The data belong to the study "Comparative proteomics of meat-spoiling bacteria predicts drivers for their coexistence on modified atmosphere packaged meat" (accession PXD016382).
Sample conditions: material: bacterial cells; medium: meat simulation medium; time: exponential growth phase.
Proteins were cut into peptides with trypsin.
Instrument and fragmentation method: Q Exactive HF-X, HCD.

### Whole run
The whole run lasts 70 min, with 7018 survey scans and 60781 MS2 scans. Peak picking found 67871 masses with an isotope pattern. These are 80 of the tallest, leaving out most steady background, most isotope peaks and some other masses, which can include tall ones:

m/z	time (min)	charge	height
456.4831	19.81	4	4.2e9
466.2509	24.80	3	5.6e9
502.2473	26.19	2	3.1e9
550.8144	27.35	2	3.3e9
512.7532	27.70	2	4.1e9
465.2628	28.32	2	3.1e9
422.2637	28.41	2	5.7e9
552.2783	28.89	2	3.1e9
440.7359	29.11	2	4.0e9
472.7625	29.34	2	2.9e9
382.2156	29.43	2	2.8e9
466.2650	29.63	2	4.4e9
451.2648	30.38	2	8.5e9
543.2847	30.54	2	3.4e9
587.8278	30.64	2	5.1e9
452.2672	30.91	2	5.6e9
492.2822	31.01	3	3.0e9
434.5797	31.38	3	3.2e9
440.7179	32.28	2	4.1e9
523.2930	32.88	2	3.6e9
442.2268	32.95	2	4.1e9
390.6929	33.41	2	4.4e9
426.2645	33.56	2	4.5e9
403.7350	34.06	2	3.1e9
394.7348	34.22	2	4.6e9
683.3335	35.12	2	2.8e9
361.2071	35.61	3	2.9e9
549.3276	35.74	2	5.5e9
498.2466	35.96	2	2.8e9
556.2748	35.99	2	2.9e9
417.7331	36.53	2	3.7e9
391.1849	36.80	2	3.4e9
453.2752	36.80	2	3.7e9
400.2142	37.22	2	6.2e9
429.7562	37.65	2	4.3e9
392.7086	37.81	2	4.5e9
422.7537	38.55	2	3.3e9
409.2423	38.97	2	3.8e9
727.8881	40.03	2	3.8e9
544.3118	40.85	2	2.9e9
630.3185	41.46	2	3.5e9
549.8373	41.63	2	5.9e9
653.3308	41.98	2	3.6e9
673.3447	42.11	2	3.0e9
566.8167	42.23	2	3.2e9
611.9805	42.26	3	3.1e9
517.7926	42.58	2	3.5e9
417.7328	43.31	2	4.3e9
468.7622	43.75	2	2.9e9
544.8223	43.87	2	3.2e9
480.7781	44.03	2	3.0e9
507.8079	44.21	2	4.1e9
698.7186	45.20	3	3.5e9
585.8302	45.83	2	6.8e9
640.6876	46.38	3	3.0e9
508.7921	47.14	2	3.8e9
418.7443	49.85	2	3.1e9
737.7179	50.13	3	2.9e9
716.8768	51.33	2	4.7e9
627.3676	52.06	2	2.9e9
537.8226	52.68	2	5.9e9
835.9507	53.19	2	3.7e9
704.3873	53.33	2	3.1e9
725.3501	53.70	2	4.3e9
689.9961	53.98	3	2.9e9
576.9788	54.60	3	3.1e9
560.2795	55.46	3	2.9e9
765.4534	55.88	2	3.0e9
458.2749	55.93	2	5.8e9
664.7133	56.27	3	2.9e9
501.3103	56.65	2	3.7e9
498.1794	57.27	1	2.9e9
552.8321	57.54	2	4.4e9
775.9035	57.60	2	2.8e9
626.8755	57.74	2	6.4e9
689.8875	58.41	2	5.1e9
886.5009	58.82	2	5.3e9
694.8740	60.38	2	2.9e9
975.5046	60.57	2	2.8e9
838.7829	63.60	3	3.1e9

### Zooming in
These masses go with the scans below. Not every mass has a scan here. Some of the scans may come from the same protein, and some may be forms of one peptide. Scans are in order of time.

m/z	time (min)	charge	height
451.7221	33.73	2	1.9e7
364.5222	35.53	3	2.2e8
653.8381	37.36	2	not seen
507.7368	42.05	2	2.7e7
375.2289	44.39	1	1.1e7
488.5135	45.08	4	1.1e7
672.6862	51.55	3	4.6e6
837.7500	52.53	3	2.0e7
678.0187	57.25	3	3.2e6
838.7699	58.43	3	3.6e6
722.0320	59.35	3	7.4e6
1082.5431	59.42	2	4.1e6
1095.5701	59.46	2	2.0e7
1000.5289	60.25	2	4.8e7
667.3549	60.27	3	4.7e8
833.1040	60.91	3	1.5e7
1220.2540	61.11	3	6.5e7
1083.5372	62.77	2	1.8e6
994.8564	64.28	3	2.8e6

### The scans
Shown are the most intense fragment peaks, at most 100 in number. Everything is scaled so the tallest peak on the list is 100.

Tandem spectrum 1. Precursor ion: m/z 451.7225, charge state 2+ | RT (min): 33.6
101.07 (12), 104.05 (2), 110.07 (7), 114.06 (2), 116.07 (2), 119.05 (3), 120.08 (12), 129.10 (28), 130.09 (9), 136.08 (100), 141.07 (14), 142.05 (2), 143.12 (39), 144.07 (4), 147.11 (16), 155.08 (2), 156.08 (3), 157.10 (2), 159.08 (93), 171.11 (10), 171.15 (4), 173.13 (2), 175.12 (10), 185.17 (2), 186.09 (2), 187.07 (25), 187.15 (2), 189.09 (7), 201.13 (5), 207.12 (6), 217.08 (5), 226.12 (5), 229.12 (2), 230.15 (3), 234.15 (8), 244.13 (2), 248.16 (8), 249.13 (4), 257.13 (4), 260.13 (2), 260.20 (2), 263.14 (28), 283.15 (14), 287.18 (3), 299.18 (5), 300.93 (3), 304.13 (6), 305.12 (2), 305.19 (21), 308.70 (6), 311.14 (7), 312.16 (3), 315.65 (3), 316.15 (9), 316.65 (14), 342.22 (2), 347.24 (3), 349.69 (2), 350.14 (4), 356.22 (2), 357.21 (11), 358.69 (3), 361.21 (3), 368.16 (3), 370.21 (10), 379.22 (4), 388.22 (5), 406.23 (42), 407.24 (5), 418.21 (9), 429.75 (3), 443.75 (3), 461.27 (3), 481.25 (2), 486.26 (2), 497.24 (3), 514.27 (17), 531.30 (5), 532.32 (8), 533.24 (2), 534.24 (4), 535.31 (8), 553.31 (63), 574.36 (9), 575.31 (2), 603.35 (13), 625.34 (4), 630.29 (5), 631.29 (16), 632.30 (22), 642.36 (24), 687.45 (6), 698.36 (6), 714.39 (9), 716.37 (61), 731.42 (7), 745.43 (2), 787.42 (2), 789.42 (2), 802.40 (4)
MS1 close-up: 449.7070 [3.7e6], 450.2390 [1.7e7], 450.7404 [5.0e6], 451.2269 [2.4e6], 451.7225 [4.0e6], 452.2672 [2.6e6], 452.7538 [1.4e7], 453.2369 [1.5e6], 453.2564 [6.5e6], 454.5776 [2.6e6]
Shortlist:
  DAYFTGTK (0.99)
Assignments: {"120.08": "imm F", "129.10": "y1-H2O+", "130.09": "y1-NH3+", "136.08": "imm Y", "147.11": "y1+", "159.08": "a2+", "187.07": "b2+", "230.15": "y2-H2O+", "248.16": "y2+", "249.13": "FT internal", "260.13": "TGT internal", "283.15": "YF-CO internal", "287.18": "y3-H2O+", "305.19": "y3+", "311.14": "YF internal", "349.69": "y6-H2O++", "350.14": "b3+", "358.69": "y6++", "388.22": "y4-H2O+", "406.23": "y4+", "553.31": "y5+", "698.36": "y6-H2O+", "716.37": "y6+"}

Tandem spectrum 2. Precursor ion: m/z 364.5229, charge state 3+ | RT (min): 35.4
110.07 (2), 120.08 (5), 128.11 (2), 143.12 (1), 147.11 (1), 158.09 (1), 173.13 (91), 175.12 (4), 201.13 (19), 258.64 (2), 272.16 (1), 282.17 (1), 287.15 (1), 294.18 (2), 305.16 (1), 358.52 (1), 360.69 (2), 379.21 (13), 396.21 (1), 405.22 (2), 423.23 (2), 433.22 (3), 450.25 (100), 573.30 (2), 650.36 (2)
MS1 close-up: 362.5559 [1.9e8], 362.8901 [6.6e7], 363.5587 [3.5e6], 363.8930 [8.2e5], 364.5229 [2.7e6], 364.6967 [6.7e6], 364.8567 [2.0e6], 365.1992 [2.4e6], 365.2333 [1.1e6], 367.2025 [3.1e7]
Shortlist:
  QTAAFGHFGR (0.90)
Assignments: {"110.07": "imm H", "120.08": "imm F", "158.09": "y1-NH3+", "175.12": "y1+", "258.64": "y4++", "287.15": "y5++", "358.52": "precursor-H2O+++", "360.69": "y6++", "379.21": "y3+", "396.21": "y7++", "573.30": "y5+"}

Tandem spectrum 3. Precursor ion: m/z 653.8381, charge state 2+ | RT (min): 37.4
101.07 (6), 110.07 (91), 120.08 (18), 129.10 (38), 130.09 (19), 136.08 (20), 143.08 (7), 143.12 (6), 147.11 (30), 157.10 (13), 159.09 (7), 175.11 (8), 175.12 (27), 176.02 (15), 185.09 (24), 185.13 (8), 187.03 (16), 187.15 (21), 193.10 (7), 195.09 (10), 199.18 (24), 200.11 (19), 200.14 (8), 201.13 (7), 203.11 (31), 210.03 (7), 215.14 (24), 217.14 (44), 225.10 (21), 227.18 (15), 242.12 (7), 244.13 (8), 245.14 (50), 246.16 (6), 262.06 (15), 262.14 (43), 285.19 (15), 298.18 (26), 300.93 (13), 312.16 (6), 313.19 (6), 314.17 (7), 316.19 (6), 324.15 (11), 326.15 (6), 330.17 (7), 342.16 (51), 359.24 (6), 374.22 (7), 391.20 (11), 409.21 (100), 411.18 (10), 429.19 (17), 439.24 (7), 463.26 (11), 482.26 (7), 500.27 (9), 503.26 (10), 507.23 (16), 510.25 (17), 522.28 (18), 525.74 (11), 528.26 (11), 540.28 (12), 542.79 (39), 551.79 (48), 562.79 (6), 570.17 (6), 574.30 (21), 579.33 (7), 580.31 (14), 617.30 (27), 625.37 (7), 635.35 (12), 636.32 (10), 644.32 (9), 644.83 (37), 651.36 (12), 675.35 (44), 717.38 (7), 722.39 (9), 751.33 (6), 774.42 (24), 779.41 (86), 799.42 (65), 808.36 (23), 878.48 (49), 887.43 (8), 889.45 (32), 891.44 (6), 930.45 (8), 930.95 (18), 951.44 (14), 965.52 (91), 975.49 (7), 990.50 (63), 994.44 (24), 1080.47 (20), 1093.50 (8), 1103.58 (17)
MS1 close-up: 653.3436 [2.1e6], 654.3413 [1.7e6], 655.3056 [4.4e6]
Shortlist:
  FGHSVGAYEIAR (0.99)
Assignments: {"110.07": "imm H", "120.08": "imm F", "136.08": "imm Y", "175.12": "y1+", "244.13": "SVG internal", "246.16": "y2+", "314.17": "a3+", "324.15": "b3-H2O+", "342.16": "b3+", "359.24": "y3+", "391.20": "VGAY internal", "411.18": "b4-H2O+", "429.19": "b4+", "500.27": "a5+", "510.25": "b5-H2O+", "528.26": "b5+", "542.79": "y10-H2O++", "551.79": "y10++", "580.31": "y11++", "644.83": "precursor-H2O++", "651.36": "y5+", "722.39": "y6+", "779.41": "y7+", "878.48": "y8+", "965.52": "y9+"}
Likely also present: TTITDVTAEQAR (2+), giving b2+ 203.11, b3+ 316.19, y3+ 374.22, y4+ 503.26, y5+ 574.30, y6+ 675.35, y7+ 774.42, y8+ 889.45, y9+ 990.50, y10+ 1103.58

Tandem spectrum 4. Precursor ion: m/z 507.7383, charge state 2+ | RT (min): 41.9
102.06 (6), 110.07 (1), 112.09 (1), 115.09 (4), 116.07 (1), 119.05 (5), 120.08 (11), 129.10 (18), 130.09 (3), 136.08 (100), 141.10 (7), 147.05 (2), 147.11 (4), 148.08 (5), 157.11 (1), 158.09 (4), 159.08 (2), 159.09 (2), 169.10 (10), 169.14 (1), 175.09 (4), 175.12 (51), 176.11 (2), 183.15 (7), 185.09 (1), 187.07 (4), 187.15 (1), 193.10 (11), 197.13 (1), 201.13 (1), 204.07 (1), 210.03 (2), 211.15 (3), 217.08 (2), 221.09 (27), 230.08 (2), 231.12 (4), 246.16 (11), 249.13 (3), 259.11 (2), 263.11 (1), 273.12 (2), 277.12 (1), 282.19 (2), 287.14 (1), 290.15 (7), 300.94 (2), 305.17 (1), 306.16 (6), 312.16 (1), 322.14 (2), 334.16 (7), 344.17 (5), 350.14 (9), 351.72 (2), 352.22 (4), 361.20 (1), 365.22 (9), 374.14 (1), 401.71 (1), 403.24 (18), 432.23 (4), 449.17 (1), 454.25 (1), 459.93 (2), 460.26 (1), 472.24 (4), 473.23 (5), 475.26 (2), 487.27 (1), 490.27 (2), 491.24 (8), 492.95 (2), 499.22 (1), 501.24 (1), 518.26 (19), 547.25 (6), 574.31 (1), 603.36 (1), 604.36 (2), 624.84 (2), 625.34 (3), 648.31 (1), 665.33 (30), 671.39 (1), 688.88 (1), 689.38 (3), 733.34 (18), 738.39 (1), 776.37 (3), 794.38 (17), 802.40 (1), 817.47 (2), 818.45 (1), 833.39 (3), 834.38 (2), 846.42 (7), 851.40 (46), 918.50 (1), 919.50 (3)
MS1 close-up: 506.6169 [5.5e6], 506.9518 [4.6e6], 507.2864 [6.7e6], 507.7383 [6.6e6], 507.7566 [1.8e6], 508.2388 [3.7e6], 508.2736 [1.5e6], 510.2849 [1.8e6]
Shortlist:
  YGEFDIDR (0.99)
Assignments: {"102.06": "imm E", "112.09": "imm R-NH3", "120.08": "imm F", "136.08": "imm Y", "157.11": "y1-H2O+", "158.09": "y1-NH3+", "159.08": "GE-CO internal", "175.12": "y1+", "187.07": "GE internal", "193.10": "a2+", "221.09": "b2+", "249.13": "EF-CO internal", "259.11": "EF-H2O internal", "263.11": "FD internal", "273.12": "y2-NH3+", "277.12": "EF internal", "290.15": "y2+", "322.14": "a3+", "350.14": "b3+", "403.24": "y3+", "449.17": "GEFD internal", "499.22": "precursor-NH3++", "501.24": "y4-NH3+", "518.26": "y4+", "648.31": "y5-NH3+", "665.33": "y5+", "776.37": "y6-H2O+", "794.38": "y6+", "833.39": "y7-H2O+", "834.38": "y7-NH3+", "851.40": "y7+"}

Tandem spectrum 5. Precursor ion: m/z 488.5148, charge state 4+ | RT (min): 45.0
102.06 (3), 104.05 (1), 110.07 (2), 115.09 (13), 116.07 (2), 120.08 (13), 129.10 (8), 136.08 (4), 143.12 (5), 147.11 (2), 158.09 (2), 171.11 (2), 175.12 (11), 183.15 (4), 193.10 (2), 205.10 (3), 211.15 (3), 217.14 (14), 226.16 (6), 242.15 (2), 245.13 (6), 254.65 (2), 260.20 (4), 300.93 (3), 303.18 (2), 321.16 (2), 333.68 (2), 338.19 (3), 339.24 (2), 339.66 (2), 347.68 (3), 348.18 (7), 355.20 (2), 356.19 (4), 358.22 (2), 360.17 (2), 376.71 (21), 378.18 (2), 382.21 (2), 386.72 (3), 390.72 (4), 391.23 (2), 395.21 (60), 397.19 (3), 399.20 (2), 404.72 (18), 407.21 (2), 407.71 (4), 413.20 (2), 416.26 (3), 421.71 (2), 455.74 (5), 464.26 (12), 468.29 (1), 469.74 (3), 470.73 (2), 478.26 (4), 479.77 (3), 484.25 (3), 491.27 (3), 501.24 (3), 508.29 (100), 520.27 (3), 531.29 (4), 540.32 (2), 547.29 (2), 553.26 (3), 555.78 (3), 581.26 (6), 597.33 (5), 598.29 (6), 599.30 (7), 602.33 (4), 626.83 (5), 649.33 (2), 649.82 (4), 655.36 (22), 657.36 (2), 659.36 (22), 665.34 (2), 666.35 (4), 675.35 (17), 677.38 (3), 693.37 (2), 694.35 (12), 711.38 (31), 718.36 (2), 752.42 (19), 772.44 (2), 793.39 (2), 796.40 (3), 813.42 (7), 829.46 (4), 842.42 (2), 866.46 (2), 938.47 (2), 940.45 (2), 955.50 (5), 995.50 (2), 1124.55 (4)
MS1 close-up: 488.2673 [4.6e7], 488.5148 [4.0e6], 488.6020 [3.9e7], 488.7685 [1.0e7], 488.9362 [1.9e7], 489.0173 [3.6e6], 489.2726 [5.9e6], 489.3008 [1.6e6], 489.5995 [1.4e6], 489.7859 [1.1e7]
Shortlist:
  IQQLGITSAVFHGAEHSR (0.90)
Assignments: {"102.06": "imm E", "110.07": "imm H", "120.08": "imm F", "158.09": "y1-NH3+", "175.12": "y1+", "242.15": "b2+", "397.19": "y7++", "470.73": "y8++", "484.25": "precursor-NH3++++", "540.32": "b5+", "555.78": "y10++", "599.30": "y5+", "649.82": "y12++", "940.45": "y8+"}
Likely also present: FGIGADIAGR (2+), giving b2+ 205.10, y3+ 303.18, y4+ 416.26, y5+ 531.29, y6+ 602.33, y7+ 659.36, y8+ 772.44, y9+ 829.46

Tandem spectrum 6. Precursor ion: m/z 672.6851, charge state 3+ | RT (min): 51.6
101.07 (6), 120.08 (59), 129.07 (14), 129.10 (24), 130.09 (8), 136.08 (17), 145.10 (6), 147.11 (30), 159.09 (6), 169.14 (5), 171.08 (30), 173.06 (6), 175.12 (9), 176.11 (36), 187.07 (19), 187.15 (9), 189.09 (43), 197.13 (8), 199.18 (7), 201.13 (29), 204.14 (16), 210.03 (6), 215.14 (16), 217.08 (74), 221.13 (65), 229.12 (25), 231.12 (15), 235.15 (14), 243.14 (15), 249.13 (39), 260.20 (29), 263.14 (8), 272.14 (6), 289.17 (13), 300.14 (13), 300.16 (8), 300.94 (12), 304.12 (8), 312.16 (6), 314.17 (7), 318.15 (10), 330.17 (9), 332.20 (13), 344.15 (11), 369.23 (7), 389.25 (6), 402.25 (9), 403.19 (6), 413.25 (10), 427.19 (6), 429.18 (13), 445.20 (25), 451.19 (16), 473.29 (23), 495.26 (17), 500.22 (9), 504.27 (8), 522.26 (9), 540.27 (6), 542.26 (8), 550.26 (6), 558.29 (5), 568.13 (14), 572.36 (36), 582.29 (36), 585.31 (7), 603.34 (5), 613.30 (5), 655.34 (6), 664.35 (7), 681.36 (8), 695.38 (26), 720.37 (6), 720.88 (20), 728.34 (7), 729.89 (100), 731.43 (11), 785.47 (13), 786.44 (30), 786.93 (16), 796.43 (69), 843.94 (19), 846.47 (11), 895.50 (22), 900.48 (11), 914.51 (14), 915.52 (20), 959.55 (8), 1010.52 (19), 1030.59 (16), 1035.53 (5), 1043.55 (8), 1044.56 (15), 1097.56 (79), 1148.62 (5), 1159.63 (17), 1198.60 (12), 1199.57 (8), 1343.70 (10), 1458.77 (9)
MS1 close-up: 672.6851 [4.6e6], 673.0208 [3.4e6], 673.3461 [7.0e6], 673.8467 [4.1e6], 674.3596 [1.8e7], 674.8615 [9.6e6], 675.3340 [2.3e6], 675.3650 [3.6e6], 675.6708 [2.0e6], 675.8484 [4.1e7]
Shortlist:
  TDIDLPW[Oxidation]EALDKVDEIK (0.90)
Assignments: {"129.10": "y1-H2O+", "130.09": "y1-NH3+", "147.11": "y1+", "159.09": "imm W", "189.09": "a2+", "217.08": "b2+", "260.20": "y2+", "312.16": "b3-H2O+", "314.17": "EAL internal", "330.17": "b3+", "344.15": "DID internal", "389.25": "y3+", "427.19": "b4-H2O+", "429.18": "PW[Oxidation]E internal", "445.20": "b4+", "500.22": "PW[Oxidation]EA internal", "504.27": "y4+", "540.27": "b5-H2O+", "558.29": "b5+", "603.34": "y5+", "655.34": "b6+", "681.36": "y11++", "720.88": "y12-H2O++", "728.34": "PW[Oxidation]EALD internal", "729.89": "y12++", "731.43": "y6+", "786.44": "y13++", "843.94": "y14++", "846.47": "y7+", "900.48": "y15++", "959.55": "y8+", "1030.59": "y9+", "1159.63": "y10+", "1343.70": "y11-H2O+", "1458.77": "y12+"}

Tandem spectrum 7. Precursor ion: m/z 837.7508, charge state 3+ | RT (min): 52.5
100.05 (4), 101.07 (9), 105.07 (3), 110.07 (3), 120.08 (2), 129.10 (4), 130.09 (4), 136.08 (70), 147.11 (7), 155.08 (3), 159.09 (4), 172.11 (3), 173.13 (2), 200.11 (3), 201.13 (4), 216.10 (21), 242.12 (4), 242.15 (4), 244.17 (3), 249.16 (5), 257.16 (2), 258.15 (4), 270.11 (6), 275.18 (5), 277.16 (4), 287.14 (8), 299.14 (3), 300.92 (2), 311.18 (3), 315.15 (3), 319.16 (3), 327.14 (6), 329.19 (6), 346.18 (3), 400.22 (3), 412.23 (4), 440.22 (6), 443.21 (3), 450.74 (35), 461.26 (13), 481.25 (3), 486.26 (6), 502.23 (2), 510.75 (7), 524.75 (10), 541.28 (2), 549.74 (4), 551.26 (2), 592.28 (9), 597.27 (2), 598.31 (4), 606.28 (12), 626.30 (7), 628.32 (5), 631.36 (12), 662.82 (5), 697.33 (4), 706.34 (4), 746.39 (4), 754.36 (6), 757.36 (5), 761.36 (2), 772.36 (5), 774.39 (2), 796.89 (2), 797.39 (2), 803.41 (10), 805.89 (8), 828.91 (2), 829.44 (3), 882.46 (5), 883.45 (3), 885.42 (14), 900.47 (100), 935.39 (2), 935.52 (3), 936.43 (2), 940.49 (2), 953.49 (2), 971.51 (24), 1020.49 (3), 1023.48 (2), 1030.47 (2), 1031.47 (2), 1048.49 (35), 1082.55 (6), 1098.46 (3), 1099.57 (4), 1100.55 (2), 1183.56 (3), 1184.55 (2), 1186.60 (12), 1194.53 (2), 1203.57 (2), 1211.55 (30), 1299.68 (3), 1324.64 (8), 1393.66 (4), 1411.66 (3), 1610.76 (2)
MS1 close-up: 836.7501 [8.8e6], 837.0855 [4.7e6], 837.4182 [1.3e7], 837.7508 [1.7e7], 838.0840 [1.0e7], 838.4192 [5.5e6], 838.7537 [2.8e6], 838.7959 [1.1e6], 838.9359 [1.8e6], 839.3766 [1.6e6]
Shortlist:
  ITEHFEQYYLSQAPGDGLWQK via the M+1 peak (0.99)
Assignments: {"101.07": "imm Q", "110.07": "imm H", "120.08": "imm F", "129.10": "y1-H2O+", "130.09": "y1-NH3+", "136.08": "imm Y", "147.11": "y1+", "155.08": "PG internal", "159.09": "imm W", "172.11": "QA-CO internal", "173.13": "LS-CO internal", "200.11": "QA internal", "201.13": "LS internal", "216.10": "SQ internal", "249.16": "YL-CO internal", "257.16": "y2-H2O+", "258.15": "y2-NH3+", "270.11": "PGD internal", "275.18": "y2+", "277.16": "YL internal", "287.14": "SQA internal", "299.14": "YY-CO internal", "311.18": "LSQ-H2O internal", "315.15": "WQ internal", "327.14": "YY internal", "329.19": "LSQ internal", "400.22": "LSQA internal", "440.22": "YYL internal", "443.21": "b7++", "450.74": "y8++", "461.26": "y3+", "481.25": "b4+", "486.26": "y9++", "524.75": "b8++", "541.28": "y10-H2O++", "597.27": "b9-H2O++", "606.28": "b9++", "626.30": "PGDGLW internal", "628.32": "b5+", "631.36": "y5+", "662.82": "b10++", "697.33": "b11-H2O++", "706.34": "b11++", "746.39": "y6+", "757.36": "b6+", "761.36": "b12-H2O++", "796.89": "b13-H2O++", "797.39": "b13-H2O++ iso1", "803.41": "y7+", "805.89": "b13++", "882.46": "y8-H2O+", "883.45": "y8-NH3+", "885.42": "b7+", "900.47": "y8+", "953.49": "y9-H2O+", "971.51": "y9+", "1020.49": "a8+", "1030.47": "b8-H2O+", "1031.47": "b8-H2O+ iso1", "1048.49": "b8+", "1082.55": "y10-NH3+", "1099.57": "y10+", "1183.56": "a9+", "1186.60": "y11+", "1194.53": "b9-NH3+", "1211.55": "b9+", "1299.68": "y12+", "1324.64": "b10+", "1393.66": "b11-H2O+", "1411.66": "b11+", "1610.76": "b13+"}

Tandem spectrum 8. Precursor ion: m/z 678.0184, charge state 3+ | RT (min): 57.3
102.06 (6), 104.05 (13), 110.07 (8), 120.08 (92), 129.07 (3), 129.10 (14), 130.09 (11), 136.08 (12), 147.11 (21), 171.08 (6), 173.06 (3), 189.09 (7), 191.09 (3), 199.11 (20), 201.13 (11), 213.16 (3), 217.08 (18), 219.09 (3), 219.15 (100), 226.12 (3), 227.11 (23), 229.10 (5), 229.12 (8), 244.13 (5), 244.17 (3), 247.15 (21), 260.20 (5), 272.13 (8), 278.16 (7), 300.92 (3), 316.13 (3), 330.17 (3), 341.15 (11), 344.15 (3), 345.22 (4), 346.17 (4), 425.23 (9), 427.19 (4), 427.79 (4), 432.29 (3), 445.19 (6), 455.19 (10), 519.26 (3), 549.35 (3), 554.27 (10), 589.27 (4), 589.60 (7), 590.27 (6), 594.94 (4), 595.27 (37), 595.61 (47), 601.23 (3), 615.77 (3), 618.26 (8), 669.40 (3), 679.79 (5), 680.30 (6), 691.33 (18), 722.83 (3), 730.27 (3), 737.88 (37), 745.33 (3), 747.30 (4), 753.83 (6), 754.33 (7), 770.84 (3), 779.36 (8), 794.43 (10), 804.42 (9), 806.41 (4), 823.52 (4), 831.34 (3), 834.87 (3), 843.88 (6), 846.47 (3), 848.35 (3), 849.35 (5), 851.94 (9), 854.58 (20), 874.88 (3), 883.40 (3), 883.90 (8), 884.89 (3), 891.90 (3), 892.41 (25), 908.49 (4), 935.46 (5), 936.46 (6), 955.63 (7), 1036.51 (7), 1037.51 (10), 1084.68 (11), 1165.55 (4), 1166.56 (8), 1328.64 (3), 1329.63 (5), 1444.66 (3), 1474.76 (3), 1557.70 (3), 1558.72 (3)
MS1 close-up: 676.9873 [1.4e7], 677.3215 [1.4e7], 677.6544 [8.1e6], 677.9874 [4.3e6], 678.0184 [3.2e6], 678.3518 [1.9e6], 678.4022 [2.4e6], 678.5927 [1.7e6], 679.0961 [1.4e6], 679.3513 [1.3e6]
Shortlist:
  TDIDLPW[Dioxidation]EALDKVDEIK (0.35)
Assignments: {"102.06": "imm E", "129.10": "y1-H2O+", "130.09": "y1-NH3+", "147.11": "y1+", "189.09": "a2+", "217.08": "b2+", "260.20": "y2+", "330.17": "b3+", "427.19": "b4-H2O+", "445.19": "b4+", "737.88": "y12++", "794.43": "y13++", "846.47": "y7+", "851.94": "y14++", "908.49": "y15++", "1474.76": "y12+"}

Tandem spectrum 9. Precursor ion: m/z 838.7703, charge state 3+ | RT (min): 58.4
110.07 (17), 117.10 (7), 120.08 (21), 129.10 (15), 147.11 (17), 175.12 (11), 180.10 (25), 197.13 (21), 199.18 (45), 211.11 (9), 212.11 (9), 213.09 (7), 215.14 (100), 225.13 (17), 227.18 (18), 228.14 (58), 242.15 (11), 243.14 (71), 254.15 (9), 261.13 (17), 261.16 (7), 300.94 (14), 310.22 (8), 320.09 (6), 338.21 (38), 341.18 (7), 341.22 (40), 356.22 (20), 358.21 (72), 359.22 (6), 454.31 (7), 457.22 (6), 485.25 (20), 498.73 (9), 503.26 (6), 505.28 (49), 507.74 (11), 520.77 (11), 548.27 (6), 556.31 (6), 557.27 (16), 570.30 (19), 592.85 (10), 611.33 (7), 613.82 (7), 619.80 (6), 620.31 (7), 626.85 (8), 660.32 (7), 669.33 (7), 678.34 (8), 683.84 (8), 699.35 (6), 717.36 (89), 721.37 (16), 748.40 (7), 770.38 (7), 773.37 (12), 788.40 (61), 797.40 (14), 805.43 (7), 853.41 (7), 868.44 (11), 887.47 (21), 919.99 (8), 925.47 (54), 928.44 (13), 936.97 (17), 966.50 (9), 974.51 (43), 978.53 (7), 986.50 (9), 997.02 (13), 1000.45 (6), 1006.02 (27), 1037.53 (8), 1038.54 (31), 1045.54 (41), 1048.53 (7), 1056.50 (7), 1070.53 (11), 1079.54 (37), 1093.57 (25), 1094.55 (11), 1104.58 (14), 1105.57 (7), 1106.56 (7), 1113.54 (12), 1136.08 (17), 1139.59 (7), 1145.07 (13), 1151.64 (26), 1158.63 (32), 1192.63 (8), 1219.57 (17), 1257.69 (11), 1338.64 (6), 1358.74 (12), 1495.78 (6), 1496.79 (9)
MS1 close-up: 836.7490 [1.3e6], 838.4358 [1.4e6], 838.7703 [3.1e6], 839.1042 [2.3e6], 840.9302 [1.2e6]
Shortlist:
  EIIM[Oxidation]GDTEIHTVLASVAPDFPNK via the M+1 peak (0.99)
Assignments: {"110.07": "imm H", "120.08": "imm F", "129.10": "y1-H2O+", "147.11": "y1+", "199.18": "II-CO internal", "212.11": "PN internal", "213.09": "PD internal", "215.14": "a2+", "225.13": "b2-H2O+", "227.18": "II internal", "243.14": "b2+", "261.13": "IM[Oxidation] internal", "261.16": "y2+", "320.09": "M[Oxidation]GD internal", "338.21": "b3-H2O+", "341.18": "y3-NH3+", "356.22": "b3+", "358.21": "y3+", "457.22": "PDFP internal", "485.25": "b4-H2O+", "503.26": "b4+", "505.28": "y4+", "619.80": "b11-H2O++", "620.31": "y5+", "669.33": "b12-H2O++", "678.34": "b12++", "699.35": "y6-H2O+", "717.36": "y6+", "748.40": "y14++", "770.38": "y7-H2O+", "788.40": "y7+", "887.47": "y8+", "919.99": "y17++", "974.51": "y9+", "997.02": "y19-H2O++", "1006.02": "y19++", "1045.54": "y10+", "1070.53": "y20-H2O++", "1079.54": "y20++", "1136.08": "y21++", "1158.63": "y11+", "1192.63": "y22++", "1257.69": "y12+", "1358.74": "y13+"}

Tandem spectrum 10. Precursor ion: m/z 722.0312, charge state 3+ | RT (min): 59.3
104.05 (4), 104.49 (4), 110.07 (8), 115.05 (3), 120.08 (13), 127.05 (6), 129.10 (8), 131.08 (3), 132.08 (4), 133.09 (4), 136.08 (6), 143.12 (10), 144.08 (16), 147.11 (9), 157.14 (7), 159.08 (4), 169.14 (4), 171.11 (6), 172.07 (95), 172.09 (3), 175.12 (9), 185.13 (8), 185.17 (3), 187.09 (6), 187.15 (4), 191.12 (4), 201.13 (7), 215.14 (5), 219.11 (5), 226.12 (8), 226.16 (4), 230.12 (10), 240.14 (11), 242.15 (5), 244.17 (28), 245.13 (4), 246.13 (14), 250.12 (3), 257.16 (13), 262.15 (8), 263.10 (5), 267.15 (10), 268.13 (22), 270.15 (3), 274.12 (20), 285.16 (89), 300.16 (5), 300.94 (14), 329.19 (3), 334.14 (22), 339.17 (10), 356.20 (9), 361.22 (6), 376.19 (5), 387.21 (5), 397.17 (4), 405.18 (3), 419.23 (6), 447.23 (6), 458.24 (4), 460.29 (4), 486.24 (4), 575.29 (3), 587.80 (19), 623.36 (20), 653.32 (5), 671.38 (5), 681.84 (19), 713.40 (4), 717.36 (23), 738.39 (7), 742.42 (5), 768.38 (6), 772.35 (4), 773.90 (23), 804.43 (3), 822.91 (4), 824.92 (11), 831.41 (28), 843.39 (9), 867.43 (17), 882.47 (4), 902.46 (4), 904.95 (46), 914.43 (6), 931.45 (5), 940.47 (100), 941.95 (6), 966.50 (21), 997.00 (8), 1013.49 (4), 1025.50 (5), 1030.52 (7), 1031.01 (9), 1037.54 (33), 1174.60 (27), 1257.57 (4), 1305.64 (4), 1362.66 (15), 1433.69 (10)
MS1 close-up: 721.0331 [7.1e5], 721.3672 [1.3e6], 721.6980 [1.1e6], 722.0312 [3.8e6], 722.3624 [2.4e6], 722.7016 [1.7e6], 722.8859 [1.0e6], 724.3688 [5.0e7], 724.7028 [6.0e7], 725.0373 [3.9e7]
Shortlist:
  NGIAFDIAGMHAVEDYVVSR (0.99)
Assignments: {"104.05": "imm M", "110.07": "imm H", "120.08": "imm F", "136.08": "imm Y", "143.12": "GI-CO internal", "144.08": "a2+", "157.14": "IA-CO internal", "171.11": "GI internal", "172.07": "b2+", "175.12": "y1+", "185.13": "IA internal", "191.12": "AF-CO internal", "219.11": "AF internal", "242.15": "GIA internal", "257.16": "a3+", "262.15": "y2+", "263.10": "FD internal", "267.15": "b3-H2O+", "268.13": "b3-NH3+", "285.16": "b3+", "300.16": "DIA internal", "334.14": "AFD internal", "339.17": "b4-NH3+", "356.20": "b4+", "361.22": "y3+", "397.17": "AGMH internal", "447.23": "IAFD internal", "460.29": "y4+", "486.24": "b5-NH3+", "587.80": "y10++", "623.36": "y5+", "653.32": "y11++", "681.84": "y12++", "717.36": "y13++", "738.39": "y6+", "773.90": "y14++", "831.41": "y15++", "867.43": "y7+", "904.95": "y16++", "931.45": "y17-H2O++", "940.47": "y17++", "966.50": "y8+", "997.00": "y18++", "1037.54": "y9+", "1174.60": "y10+", "1305.64": "y11+", "1362.66": "y12+", "1433.69": "y13+"}

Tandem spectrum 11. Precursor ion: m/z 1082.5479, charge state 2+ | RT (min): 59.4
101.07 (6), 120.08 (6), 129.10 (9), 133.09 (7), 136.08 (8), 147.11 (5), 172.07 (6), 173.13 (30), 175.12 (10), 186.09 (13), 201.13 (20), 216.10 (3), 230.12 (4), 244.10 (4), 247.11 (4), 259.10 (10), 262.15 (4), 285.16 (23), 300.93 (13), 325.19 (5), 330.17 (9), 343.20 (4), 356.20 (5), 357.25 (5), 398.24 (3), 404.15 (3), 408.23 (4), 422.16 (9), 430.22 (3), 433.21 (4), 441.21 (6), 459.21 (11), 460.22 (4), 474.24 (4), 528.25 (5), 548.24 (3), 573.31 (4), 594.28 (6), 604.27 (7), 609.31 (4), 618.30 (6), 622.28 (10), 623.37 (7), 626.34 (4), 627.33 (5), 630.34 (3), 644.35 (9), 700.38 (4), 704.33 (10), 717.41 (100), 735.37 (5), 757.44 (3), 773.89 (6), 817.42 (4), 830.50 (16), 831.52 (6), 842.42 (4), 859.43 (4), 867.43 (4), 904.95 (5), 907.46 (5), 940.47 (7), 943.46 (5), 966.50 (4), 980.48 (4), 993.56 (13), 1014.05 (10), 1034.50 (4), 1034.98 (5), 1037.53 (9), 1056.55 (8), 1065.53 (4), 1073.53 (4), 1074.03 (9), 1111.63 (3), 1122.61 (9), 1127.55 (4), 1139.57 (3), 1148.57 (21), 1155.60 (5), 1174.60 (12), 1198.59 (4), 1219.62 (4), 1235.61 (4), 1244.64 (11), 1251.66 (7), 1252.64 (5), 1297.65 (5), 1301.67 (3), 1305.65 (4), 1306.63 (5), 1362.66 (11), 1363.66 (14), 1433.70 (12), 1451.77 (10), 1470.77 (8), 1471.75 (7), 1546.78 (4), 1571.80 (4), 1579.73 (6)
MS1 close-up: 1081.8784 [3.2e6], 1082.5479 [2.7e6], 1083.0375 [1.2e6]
The same neutral mass as scan 10, at another charge and at about the same time. The peaks in common include that scan's y9+, y10+, y11+, y12+, y13+, y14++, y16++ and y17++.
Shortlist:
  NGIAFDIAGMHAVEDYVVSR (0.99)
Assignments: {"120.08": "imm F", "136.08": "imm Y", "172.07": "b2+", "175.12": "y1+", "262.15": "y2+", "285.16": "b3+", "356.20": "b4+", "618.30": "b6+", "773.89": "y14++", "842.42": "b9-NH3+", "867.43": "y7+", "904.95": "y16++", "940.47": "y17++", "943.46": "b18-NH3++", "966.50": "y8+", "1037.53": "y9+", "1073.53": "precursor-H2O++", "1074.03": "precursor-NH3++", "1127.55": "b11+", "1174.60": "y10+", "1198.59": "b12+", "1297.65": "b13+", "1305.65": "y11+", "1362.66": "y12+", "1363.66": "y12+ iso1", "1433.70": "y13+", "1546.78": "y14+"}

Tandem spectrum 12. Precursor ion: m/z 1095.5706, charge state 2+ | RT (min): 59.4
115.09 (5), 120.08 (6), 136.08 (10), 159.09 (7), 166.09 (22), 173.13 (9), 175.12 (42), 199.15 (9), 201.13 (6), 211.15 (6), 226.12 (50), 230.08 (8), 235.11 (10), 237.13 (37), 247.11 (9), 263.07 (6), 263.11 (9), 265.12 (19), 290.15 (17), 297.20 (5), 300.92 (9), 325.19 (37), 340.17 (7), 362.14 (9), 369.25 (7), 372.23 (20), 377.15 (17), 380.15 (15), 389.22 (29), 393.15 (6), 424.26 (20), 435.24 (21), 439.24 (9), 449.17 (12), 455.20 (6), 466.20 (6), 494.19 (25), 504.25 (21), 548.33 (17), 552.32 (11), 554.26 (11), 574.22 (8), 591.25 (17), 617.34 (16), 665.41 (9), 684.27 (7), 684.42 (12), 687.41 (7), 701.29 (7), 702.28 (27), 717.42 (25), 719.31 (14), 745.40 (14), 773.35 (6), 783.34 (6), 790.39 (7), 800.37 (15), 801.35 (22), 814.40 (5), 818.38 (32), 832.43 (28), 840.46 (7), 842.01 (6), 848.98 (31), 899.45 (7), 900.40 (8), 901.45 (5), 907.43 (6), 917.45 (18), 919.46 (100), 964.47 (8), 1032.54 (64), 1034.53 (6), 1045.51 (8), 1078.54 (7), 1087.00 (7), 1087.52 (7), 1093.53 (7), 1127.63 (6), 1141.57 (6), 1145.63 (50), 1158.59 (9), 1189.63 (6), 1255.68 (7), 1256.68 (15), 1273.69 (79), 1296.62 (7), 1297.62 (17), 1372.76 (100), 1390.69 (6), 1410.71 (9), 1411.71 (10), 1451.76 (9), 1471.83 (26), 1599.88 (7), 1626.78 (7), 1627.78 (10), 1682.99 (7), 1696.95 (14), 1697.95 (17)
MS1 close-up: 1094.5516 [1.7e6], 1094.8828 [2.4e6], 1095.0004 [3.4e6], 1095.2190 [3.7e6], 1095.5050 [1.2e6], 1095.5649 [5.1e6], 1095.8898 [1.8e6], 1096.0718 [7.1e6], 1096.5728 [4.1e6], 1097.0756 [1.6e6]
Shortlist:
  TYDNPQVVQLISSQLDVDR (0.99)
Assignments: {"136.08": "imm Y", "173.13": "IS-CO internal", "175.12": "y1+", "199.15": "VV internal", "201.13": "IS internal", "226.12": "PQ internal", "237.13": "a2+", "247.11": "b2-H2O+", "265.12": "b2+", "290.15": "y2+", "325.19": "PQV internal", "340.17": "NPQ internal", "362.14": "b3-H2O+", "380.15": "b3+", "389.22": "y3+", "393.15": "YDN internal", "424.26": "PQVV internal", "439.24": "NPQV internal", "455.20": "DNPQ internal", "466.20": "a4+", "494.19": "b4+", "504.25": "y4+", "552.32": "PQVVQ internal", "574.22": "b5-NH3+", "591.25": "b5+", "617.34": "y5+", "701.29": "b6-H2O+", "702.28": "b6-NH3+", "719.31": "b6+", "745.40": "y6+", "800.37": "b7-H2O+", "801.35": "b7-NH3+", "818.38": "b7+", "832.43": "y7+", "840.46": "y15-NH3++", "848.98": "y15++", "901.45": "y8-H2O+", "917.45": "b8+", "919.46": "y8+", "1032.54": "y9+", "1045.51": "b9+", "1141.57": "b10-NH3+", "1145.63": "y10+", "1158.59": "b10+", "1255.68": "y11-H2O+", "1273.69": "y11+", "1372.76": "y12+", "1471.83": "y13+", "1599.88": "y14+", "1696.95": "y15+", "1697.95": "y15+ iso1"}
Likely also present: DFNWSELGFEYHDLPYR (2+), giving b2+ 263.11, b3+ 377.15, y3+ 435.24, y4+ 548.33, y10+ 1296.62

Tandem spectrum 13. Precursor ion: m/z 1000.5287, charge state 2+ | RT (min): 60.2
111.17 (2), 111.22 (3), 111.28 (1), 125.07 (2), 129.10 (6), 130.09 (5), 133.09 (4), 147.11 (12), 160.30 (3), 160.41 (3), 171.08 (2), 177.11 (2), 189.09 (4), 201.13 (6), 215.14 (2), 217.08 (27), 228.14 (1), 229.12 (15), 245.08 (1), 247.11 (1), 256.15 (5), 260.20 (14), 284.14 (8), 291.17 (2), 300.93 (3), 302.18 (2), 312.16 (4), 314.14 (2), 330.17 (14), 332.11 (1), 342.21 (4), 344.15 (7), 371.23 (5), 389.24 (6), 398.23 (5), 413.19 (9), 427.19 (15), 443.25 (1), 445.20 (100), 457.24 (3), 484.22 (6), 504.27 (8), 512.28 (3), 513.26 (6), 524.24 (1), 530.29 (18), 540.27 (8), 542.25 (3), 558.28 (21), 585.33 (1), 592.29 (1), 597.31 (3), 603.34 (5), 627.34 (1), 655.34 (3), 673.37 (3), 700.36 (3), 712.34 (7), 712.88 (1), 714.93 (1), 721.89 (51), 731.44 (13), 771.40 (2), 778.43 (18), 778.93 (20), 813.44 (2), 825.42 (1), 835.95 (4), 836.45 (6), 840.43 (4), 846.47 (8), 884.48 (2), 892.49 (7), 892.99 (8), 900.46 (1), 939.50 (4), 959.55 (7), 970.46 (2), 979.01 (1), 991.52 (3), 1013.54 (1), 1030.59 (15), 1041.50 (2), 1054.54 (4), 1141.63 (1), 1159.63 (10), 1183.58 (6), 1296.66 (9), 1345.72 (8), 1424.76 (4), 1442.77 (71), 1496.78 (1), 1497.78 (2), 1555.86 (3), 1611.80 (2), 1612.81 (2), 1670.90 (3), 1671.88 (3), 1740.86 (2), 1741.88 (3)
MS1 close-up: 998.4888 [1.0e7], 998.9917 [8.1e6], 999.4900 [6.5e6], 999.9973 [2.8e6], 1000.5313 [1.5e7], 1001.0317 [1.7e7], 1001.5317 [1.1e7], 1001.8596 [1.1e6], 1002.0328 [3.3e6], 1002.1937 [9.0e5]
Against scan 6, this peptide measures about 15.99 Da lighter. The peaks in common include that scan's y3+, y4+, y5+, y6+, y7+, y8+, y9+ and y10+. Shifted by that mass, divided by the ion's charge: that scan's y11++ to 673.37, y12+ to 1442.77, y12++ to 721.89, y13++ to 778.43, y14++ to 835.95.
Shortlist:
  TDIDLPWEALDKVDEIK (0.99)
Assignments: {"129.10": "y1-H2O+", "130.09": "y1-NH3+", "147.11": "y1+", "189.09": "a2+", "201.13": "DI-CO internal", "217.08": "b2+", "229.12": "DI internal", "245.08": "DE internal", "256.15": "PW-CO internal", "260.20": "y2+", "284.14": "PW internal", "302.18": "a3+", "312.16": "b3-H2O+", "330.17": "b3+", "342.21": "IDL internal", "344.15": "DID internal", "371.23": "y3-H2O+", "389.24": "y3+", "413.19": "PWE internal", "427.19": "b4-H2O+", "445.20": "b4+", "457.24": "DIDL internal", "484.22": "PWEA internal", "504.27": "y4+", "530.29": "a5+", "540.27": "b5-H2O+", "558.28": "b5+", "585.33": "y5-H2O+", "597.31": "PWEAL internal", "603.34": "y5+", "627.34": "a6+", "655.34": "b6+", "673.37": "y11++", "712.34": "PWEALD internal", "712.88": "y12-H2O++", "721.89": "y12++", "731.44": "y6+", "778.43": "y13++", "778.93": "y13++ iso1", "835.95": "y14++", "836.45": "y14++ iso1", "846.47": "y7+", "892.49": "y15++", "892.99": "y15++ iso1", "959.55": "y8+", "970.46": "b8+", "991.52": "precursor-H2O++", "1030.59": "y9+", "1041.50": "b9+", "1141.63": "y10-H2O+", "1159.63": "y10+", "1345.72": "y11+", "1424.76": "y12-H2O+", "1442.77": "y12+", "1496.78": "b13+", "1497.78": "b13+ iso1", "1555.86": "y13+", "1611.80": "b14+", "1612.81": "b14+ iso1", "1670.90": "y14+", "1740.86": "b15+"}

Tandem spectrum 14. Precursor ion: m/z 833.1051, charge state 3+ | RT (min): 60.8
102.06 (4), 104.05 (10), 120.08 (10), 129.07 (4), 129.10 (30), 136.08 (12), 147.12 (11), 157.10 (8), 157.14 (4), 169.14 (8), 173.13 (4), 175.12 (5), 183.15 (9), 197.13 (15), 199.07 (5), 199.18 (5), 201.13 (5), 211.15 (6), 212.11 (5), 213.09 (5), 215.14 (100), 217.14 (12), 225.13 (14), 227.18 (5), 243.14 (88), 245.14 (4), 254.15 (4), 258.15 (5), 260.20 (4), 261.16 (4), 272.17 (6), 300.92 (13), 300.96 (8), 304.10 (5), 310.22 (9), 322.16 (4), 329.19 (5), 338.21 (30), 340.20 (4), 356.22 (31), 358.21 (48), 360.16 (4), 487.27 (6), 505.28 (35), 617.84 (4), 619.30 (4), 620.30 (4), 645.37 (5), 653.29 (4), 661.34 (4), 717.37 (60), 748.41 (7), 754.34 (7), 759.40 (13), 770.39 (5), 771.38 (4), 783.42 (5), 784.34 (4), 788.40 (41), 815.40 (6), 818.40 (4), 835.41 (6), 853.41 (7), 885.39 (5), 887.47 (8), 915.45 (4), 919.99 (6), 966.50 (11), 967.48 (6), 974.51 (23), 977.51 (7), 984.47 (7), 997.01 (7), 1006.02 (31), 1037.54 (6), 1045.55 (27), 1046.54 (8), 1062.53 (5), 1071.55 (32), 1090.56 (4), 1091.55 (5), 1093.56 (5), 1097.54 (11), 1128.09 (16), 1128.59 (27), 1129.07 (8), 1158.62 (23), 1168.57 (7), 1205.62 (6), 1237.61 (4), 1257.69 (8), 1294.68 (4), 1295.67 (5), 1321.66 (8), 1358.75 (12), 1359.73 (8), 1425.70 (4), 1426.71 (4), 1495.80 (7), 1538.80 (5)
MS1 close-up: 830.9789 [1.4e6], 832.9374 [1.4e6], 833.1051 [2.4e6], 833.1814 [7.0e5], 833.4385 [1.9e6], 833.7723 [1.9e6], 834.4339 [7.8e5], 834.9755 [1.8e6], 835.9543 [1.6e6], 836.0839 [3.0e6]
Shortlist:
  EIIMGDTEIHTVLASVAPDFPNK (0.99)
Assignments: {"102.06": "a1+", "104.05": "imm M", "120.08": "imm F", "129.10": "y1-H2O+", "147.12": "y1+", "173.13": "TV-CO internal", "199.18": "II-CO internal", "201.13": "TV internal", "212.11": "PN internal", "213.09": "PD internal", "215.14": "a2+", "217.14": "IM-CO internal", "225.13": "b2-H2O+", "227.18": "II internal", "243.14": "b2+", "245.14": "IM internal", "258.15": "ASV internal", "261.16": "y2+", "304.10": "MGD internal", "329.19": "ASVA internal", "338.21": "b3-H2O+", "340.20": "y3-H2O+", "356.22": "b3+", "358.21": "y3+", "360.16": "PDF internal", "487.27": "b4+", "505.28": "y4+", "620.30": "y5+", "661.34": "b12-H2O++", "717.37": "y6+", "748.41": "y14++", "770.39": "y7-H2O+", "771.38": "y7-NH3+", "788.40": "y7+", "887.47": "y8+", "919.99": "y17++", "974.51": "y9+", "977.51": "y18++", "984.47": "b9-H2O+", "997.01": "b19++", "1006.02": "y19++", "1045.55": "y10+", "1062.53": "y20-H2O++", "1071.55": "y20++", "1128.09": "y21++", "1128.59": "y21++ iso1", "1158.62": "y11+", "1257.69": "y12+", "1321.66": "b12-H2O+", "1358.75": "y13+", "1495.80": "y14+"}

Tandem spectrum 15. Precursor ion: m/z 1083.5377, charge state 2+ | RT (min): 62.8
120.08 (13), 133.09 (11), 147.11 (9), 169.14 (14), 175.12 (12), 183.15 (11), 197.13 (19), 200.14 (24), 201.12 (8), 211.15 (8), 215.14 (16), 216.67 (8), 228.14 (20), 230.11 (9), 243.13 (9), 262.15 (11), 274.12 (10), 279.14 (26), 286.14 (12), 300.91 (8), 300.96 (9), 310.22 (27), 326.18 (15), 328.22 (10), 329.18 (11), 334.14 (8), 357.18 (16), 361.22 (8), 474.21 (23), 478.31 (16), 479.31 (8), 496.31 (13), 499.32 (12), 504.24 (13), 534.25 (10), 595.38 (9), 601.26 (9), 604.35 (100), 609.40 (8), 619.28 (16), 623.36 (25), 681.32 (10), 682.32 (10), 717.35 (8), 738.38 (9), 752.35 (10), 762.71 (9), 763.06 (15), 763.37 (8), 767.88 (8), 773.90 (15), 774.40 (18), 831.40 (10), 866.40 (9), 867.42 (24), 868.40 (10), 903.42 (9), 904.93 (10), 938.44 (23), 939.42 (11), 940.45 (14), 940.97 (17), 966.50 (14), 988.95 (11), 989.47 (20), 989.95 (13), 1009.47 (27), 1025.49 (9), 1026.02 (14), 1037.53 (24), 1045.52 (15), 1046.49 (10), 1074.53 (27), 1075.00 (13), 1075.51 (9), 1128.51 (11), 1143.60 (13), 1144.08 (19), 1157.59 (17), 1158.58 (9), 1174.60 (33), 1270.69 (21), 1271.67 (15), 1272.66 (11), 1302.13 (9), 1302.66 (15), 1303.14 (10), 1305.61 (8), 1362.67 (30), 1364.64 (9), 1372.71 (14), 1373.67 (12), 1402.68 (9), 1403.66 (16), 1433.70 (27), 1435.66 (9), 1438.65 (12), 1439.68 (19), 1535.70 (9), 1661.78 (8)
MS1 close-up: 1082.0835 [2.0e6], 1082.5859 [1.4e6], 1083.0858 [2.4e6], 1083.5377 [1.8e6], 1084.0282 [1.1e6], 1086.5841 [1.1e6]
Shortlist:
  N[Deamidated]GIAFDIAGMHAVEDYVVSR via the M+1 peak (0.90)
Assignments: {"120.08": "imm F", "175.12": "y1+", "262.15": "y2+", "286.14": "b3+", "329.18": "a4+", "334.14": "AFD internal", "357.18": "b4+", "361.22": "y3+", "504.24": "b5+", "601.26": "b6-H2O+", "619.28": "b6+", "623.36": "y5+", "717.35": "y13++", "738.38": "y6+", "773.90": "y14++", "774.40": "y14++ iso1", "831.40": "y15++", "867.42": "y7+", "904.93": "y16++", "940.45": "y17++", "966.50": "y8+", "1025.49": "y19++", "1037.53": "y9+", "1128.51": "b11+", "1174.60": "y10+", "1305.61": "y11+", "1362.67": "y12+", "1433.70": "y13+", "1661.78": "y15+"}

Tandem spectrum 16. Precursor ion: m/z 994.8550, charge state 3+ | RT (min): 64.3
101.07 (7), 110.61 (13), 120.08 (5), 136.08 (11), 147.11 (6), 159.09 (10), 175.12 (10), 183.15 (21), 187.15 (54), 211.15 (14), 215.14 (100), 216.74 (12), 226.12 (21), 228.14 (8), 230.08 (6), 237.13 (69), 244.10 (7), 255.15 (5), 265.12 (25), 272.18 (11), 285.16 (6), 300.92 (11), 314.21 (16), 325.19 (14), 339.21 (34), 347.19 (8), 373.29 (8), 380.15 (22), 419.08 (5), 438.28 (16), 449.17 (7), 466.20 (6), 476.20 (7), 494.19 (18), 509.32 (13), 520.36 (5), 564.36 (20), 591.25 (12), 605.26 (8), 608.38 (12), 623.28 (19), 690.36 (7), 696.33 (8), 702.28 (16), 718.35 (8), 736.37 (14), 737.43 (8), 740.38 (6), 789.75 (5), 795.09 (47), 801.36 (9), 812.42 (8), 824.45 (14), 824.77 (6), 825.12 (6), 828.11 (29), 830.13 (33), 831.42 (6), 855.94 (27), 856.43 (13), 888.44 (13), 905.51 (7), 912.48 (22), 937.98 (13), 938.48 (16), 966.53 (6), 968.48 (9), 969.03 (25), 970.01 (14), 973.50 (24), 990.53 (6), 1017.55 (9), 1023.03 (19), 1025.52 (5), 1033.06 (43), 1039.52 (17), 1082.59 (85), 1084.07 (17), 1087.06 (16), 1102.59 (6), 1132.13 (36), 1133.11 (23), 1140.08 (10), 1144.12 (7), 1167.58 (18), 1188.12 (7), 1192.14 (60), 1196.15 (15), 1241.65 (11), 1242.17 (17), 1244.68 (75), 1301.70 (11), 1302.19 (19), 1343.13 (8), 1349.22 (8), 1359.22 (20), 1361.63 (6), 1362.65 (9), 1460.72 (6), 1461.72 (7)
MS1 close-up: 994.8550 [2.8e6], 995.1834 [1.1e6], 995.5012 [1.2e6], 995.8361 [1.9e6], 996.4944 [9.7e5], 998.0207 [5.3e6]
Shortlist:
  TYDNPQVVQLISSQLDVDRMDYLLR via the M+1 peak (0.99)
Assignments: {"101.07": "imm Q", "136.08": "imm Y", "175.12": "y1+", "237.13": "a2+", "265.12": "b2+", "314.21": "LIS internal", "325.19": "PQV internal", "380.15": "b3+", "466.20": "a4+", "494.19": "b4+", "564.36": "y4+", "591.25": "b5+", "702.28": "b6-NH3+", "801.36": "b7-NH3+", "812.42": "y13++", "855.94": "y14++", "912.48": "y15++", "966.53": "y7+", "969.03": "y16++", "1033.06": "y17++", "1082.59": "y18++", "1132.13": "y19++", "1196.15": "y20++", "1244.68": "y21++", "1301.70": "y22++", "1359.22": "y23++"}

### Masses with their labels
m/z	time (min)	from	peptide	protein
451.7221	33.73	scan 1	DAYFTGTK	HD domain-containing protein (A0AB35G0I7)
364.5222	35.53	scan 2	QTAAFGHFGR	metK
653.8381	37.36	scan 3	FGHSVGAYEIAR	HD domain-containing protein (A0AB35G0I7)
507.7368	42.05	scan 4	YGEFDIDR	HD domain-containing protein (A0AB35G0I7)
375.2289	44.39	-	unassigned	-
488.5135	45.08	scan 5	IQQLGITSAVFHGAEHSR	HD domain-containing protein (A0AB35G0I7)
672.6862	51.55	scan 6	TDIDLPW[Oxidation]EALDKVDEIK	metK
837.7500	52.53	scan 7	ITEHFEQYYLSQAPGDGLWQK via the M+1 peak	HD domain-containing protein (A0AB35G0I7)
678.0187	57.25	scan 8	TDIDLPW[Dioxidation]EALDKVDEIK (only a guess)	metK, if the peptide is right
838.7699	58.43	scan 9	EIIM[Oxidation]GDTEIHTVLASVAPDFPNK via the M+1 peak	HD domain-containing protein (A0AB35G0I7)
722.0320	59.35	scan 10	NGIAFDIAGMHAVEDYVVSR	HD domain-containing protein (A0AB35G0I7)
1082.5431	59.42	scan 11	NGIAFDIAGMHAVEDYVVSR	HD domain-containing protein (A0AB35G0I7)
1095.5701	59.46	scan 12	TYDNPQVVQLISSQLDVDR	HD domain-containing protein (A0AB35G0I7)
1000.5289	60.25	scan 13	TDIDLPWEALDKVDEIK	metK
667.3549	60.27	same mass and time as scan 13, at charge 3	TDIDLPWEALDKVDEIK	metK
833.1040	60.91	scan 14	EIIMGDTEIHTVLASVAPDFPNK	HD domain-containing protein (A0AB35G0I7)
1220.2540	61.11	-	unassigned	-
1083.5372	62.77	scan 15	N[Deamidated]GIAFDIAGMHAVEDYVVSR via the M+1 peak	HD domain-containing protein (A0AB35G0I7)
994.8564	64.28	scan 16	TYDNPQVVQLISSQLDVDRMDYLLR via the M+1 peak	HD domain-containing protein (A0AB35G0I7)

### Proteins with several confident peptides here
- Scans 1, 3, 4, 5, 7, 9, 10, 11, 12, 14, 15 and 16: 9 peptides of HD domain-containing protein (KII88_07120, A0AB35G0I7). These scans cover residues 42-71, 73-93, 131-153, 161-201 and 211-230 of its 451 residues.
- Scans 2, 6 and 13: 2 peptides of S-adenosylmethionine synthase (metK, A0AB35G1F3). These scans cover residues 356-382 of its 385 residues. Scan 8 may belong here too.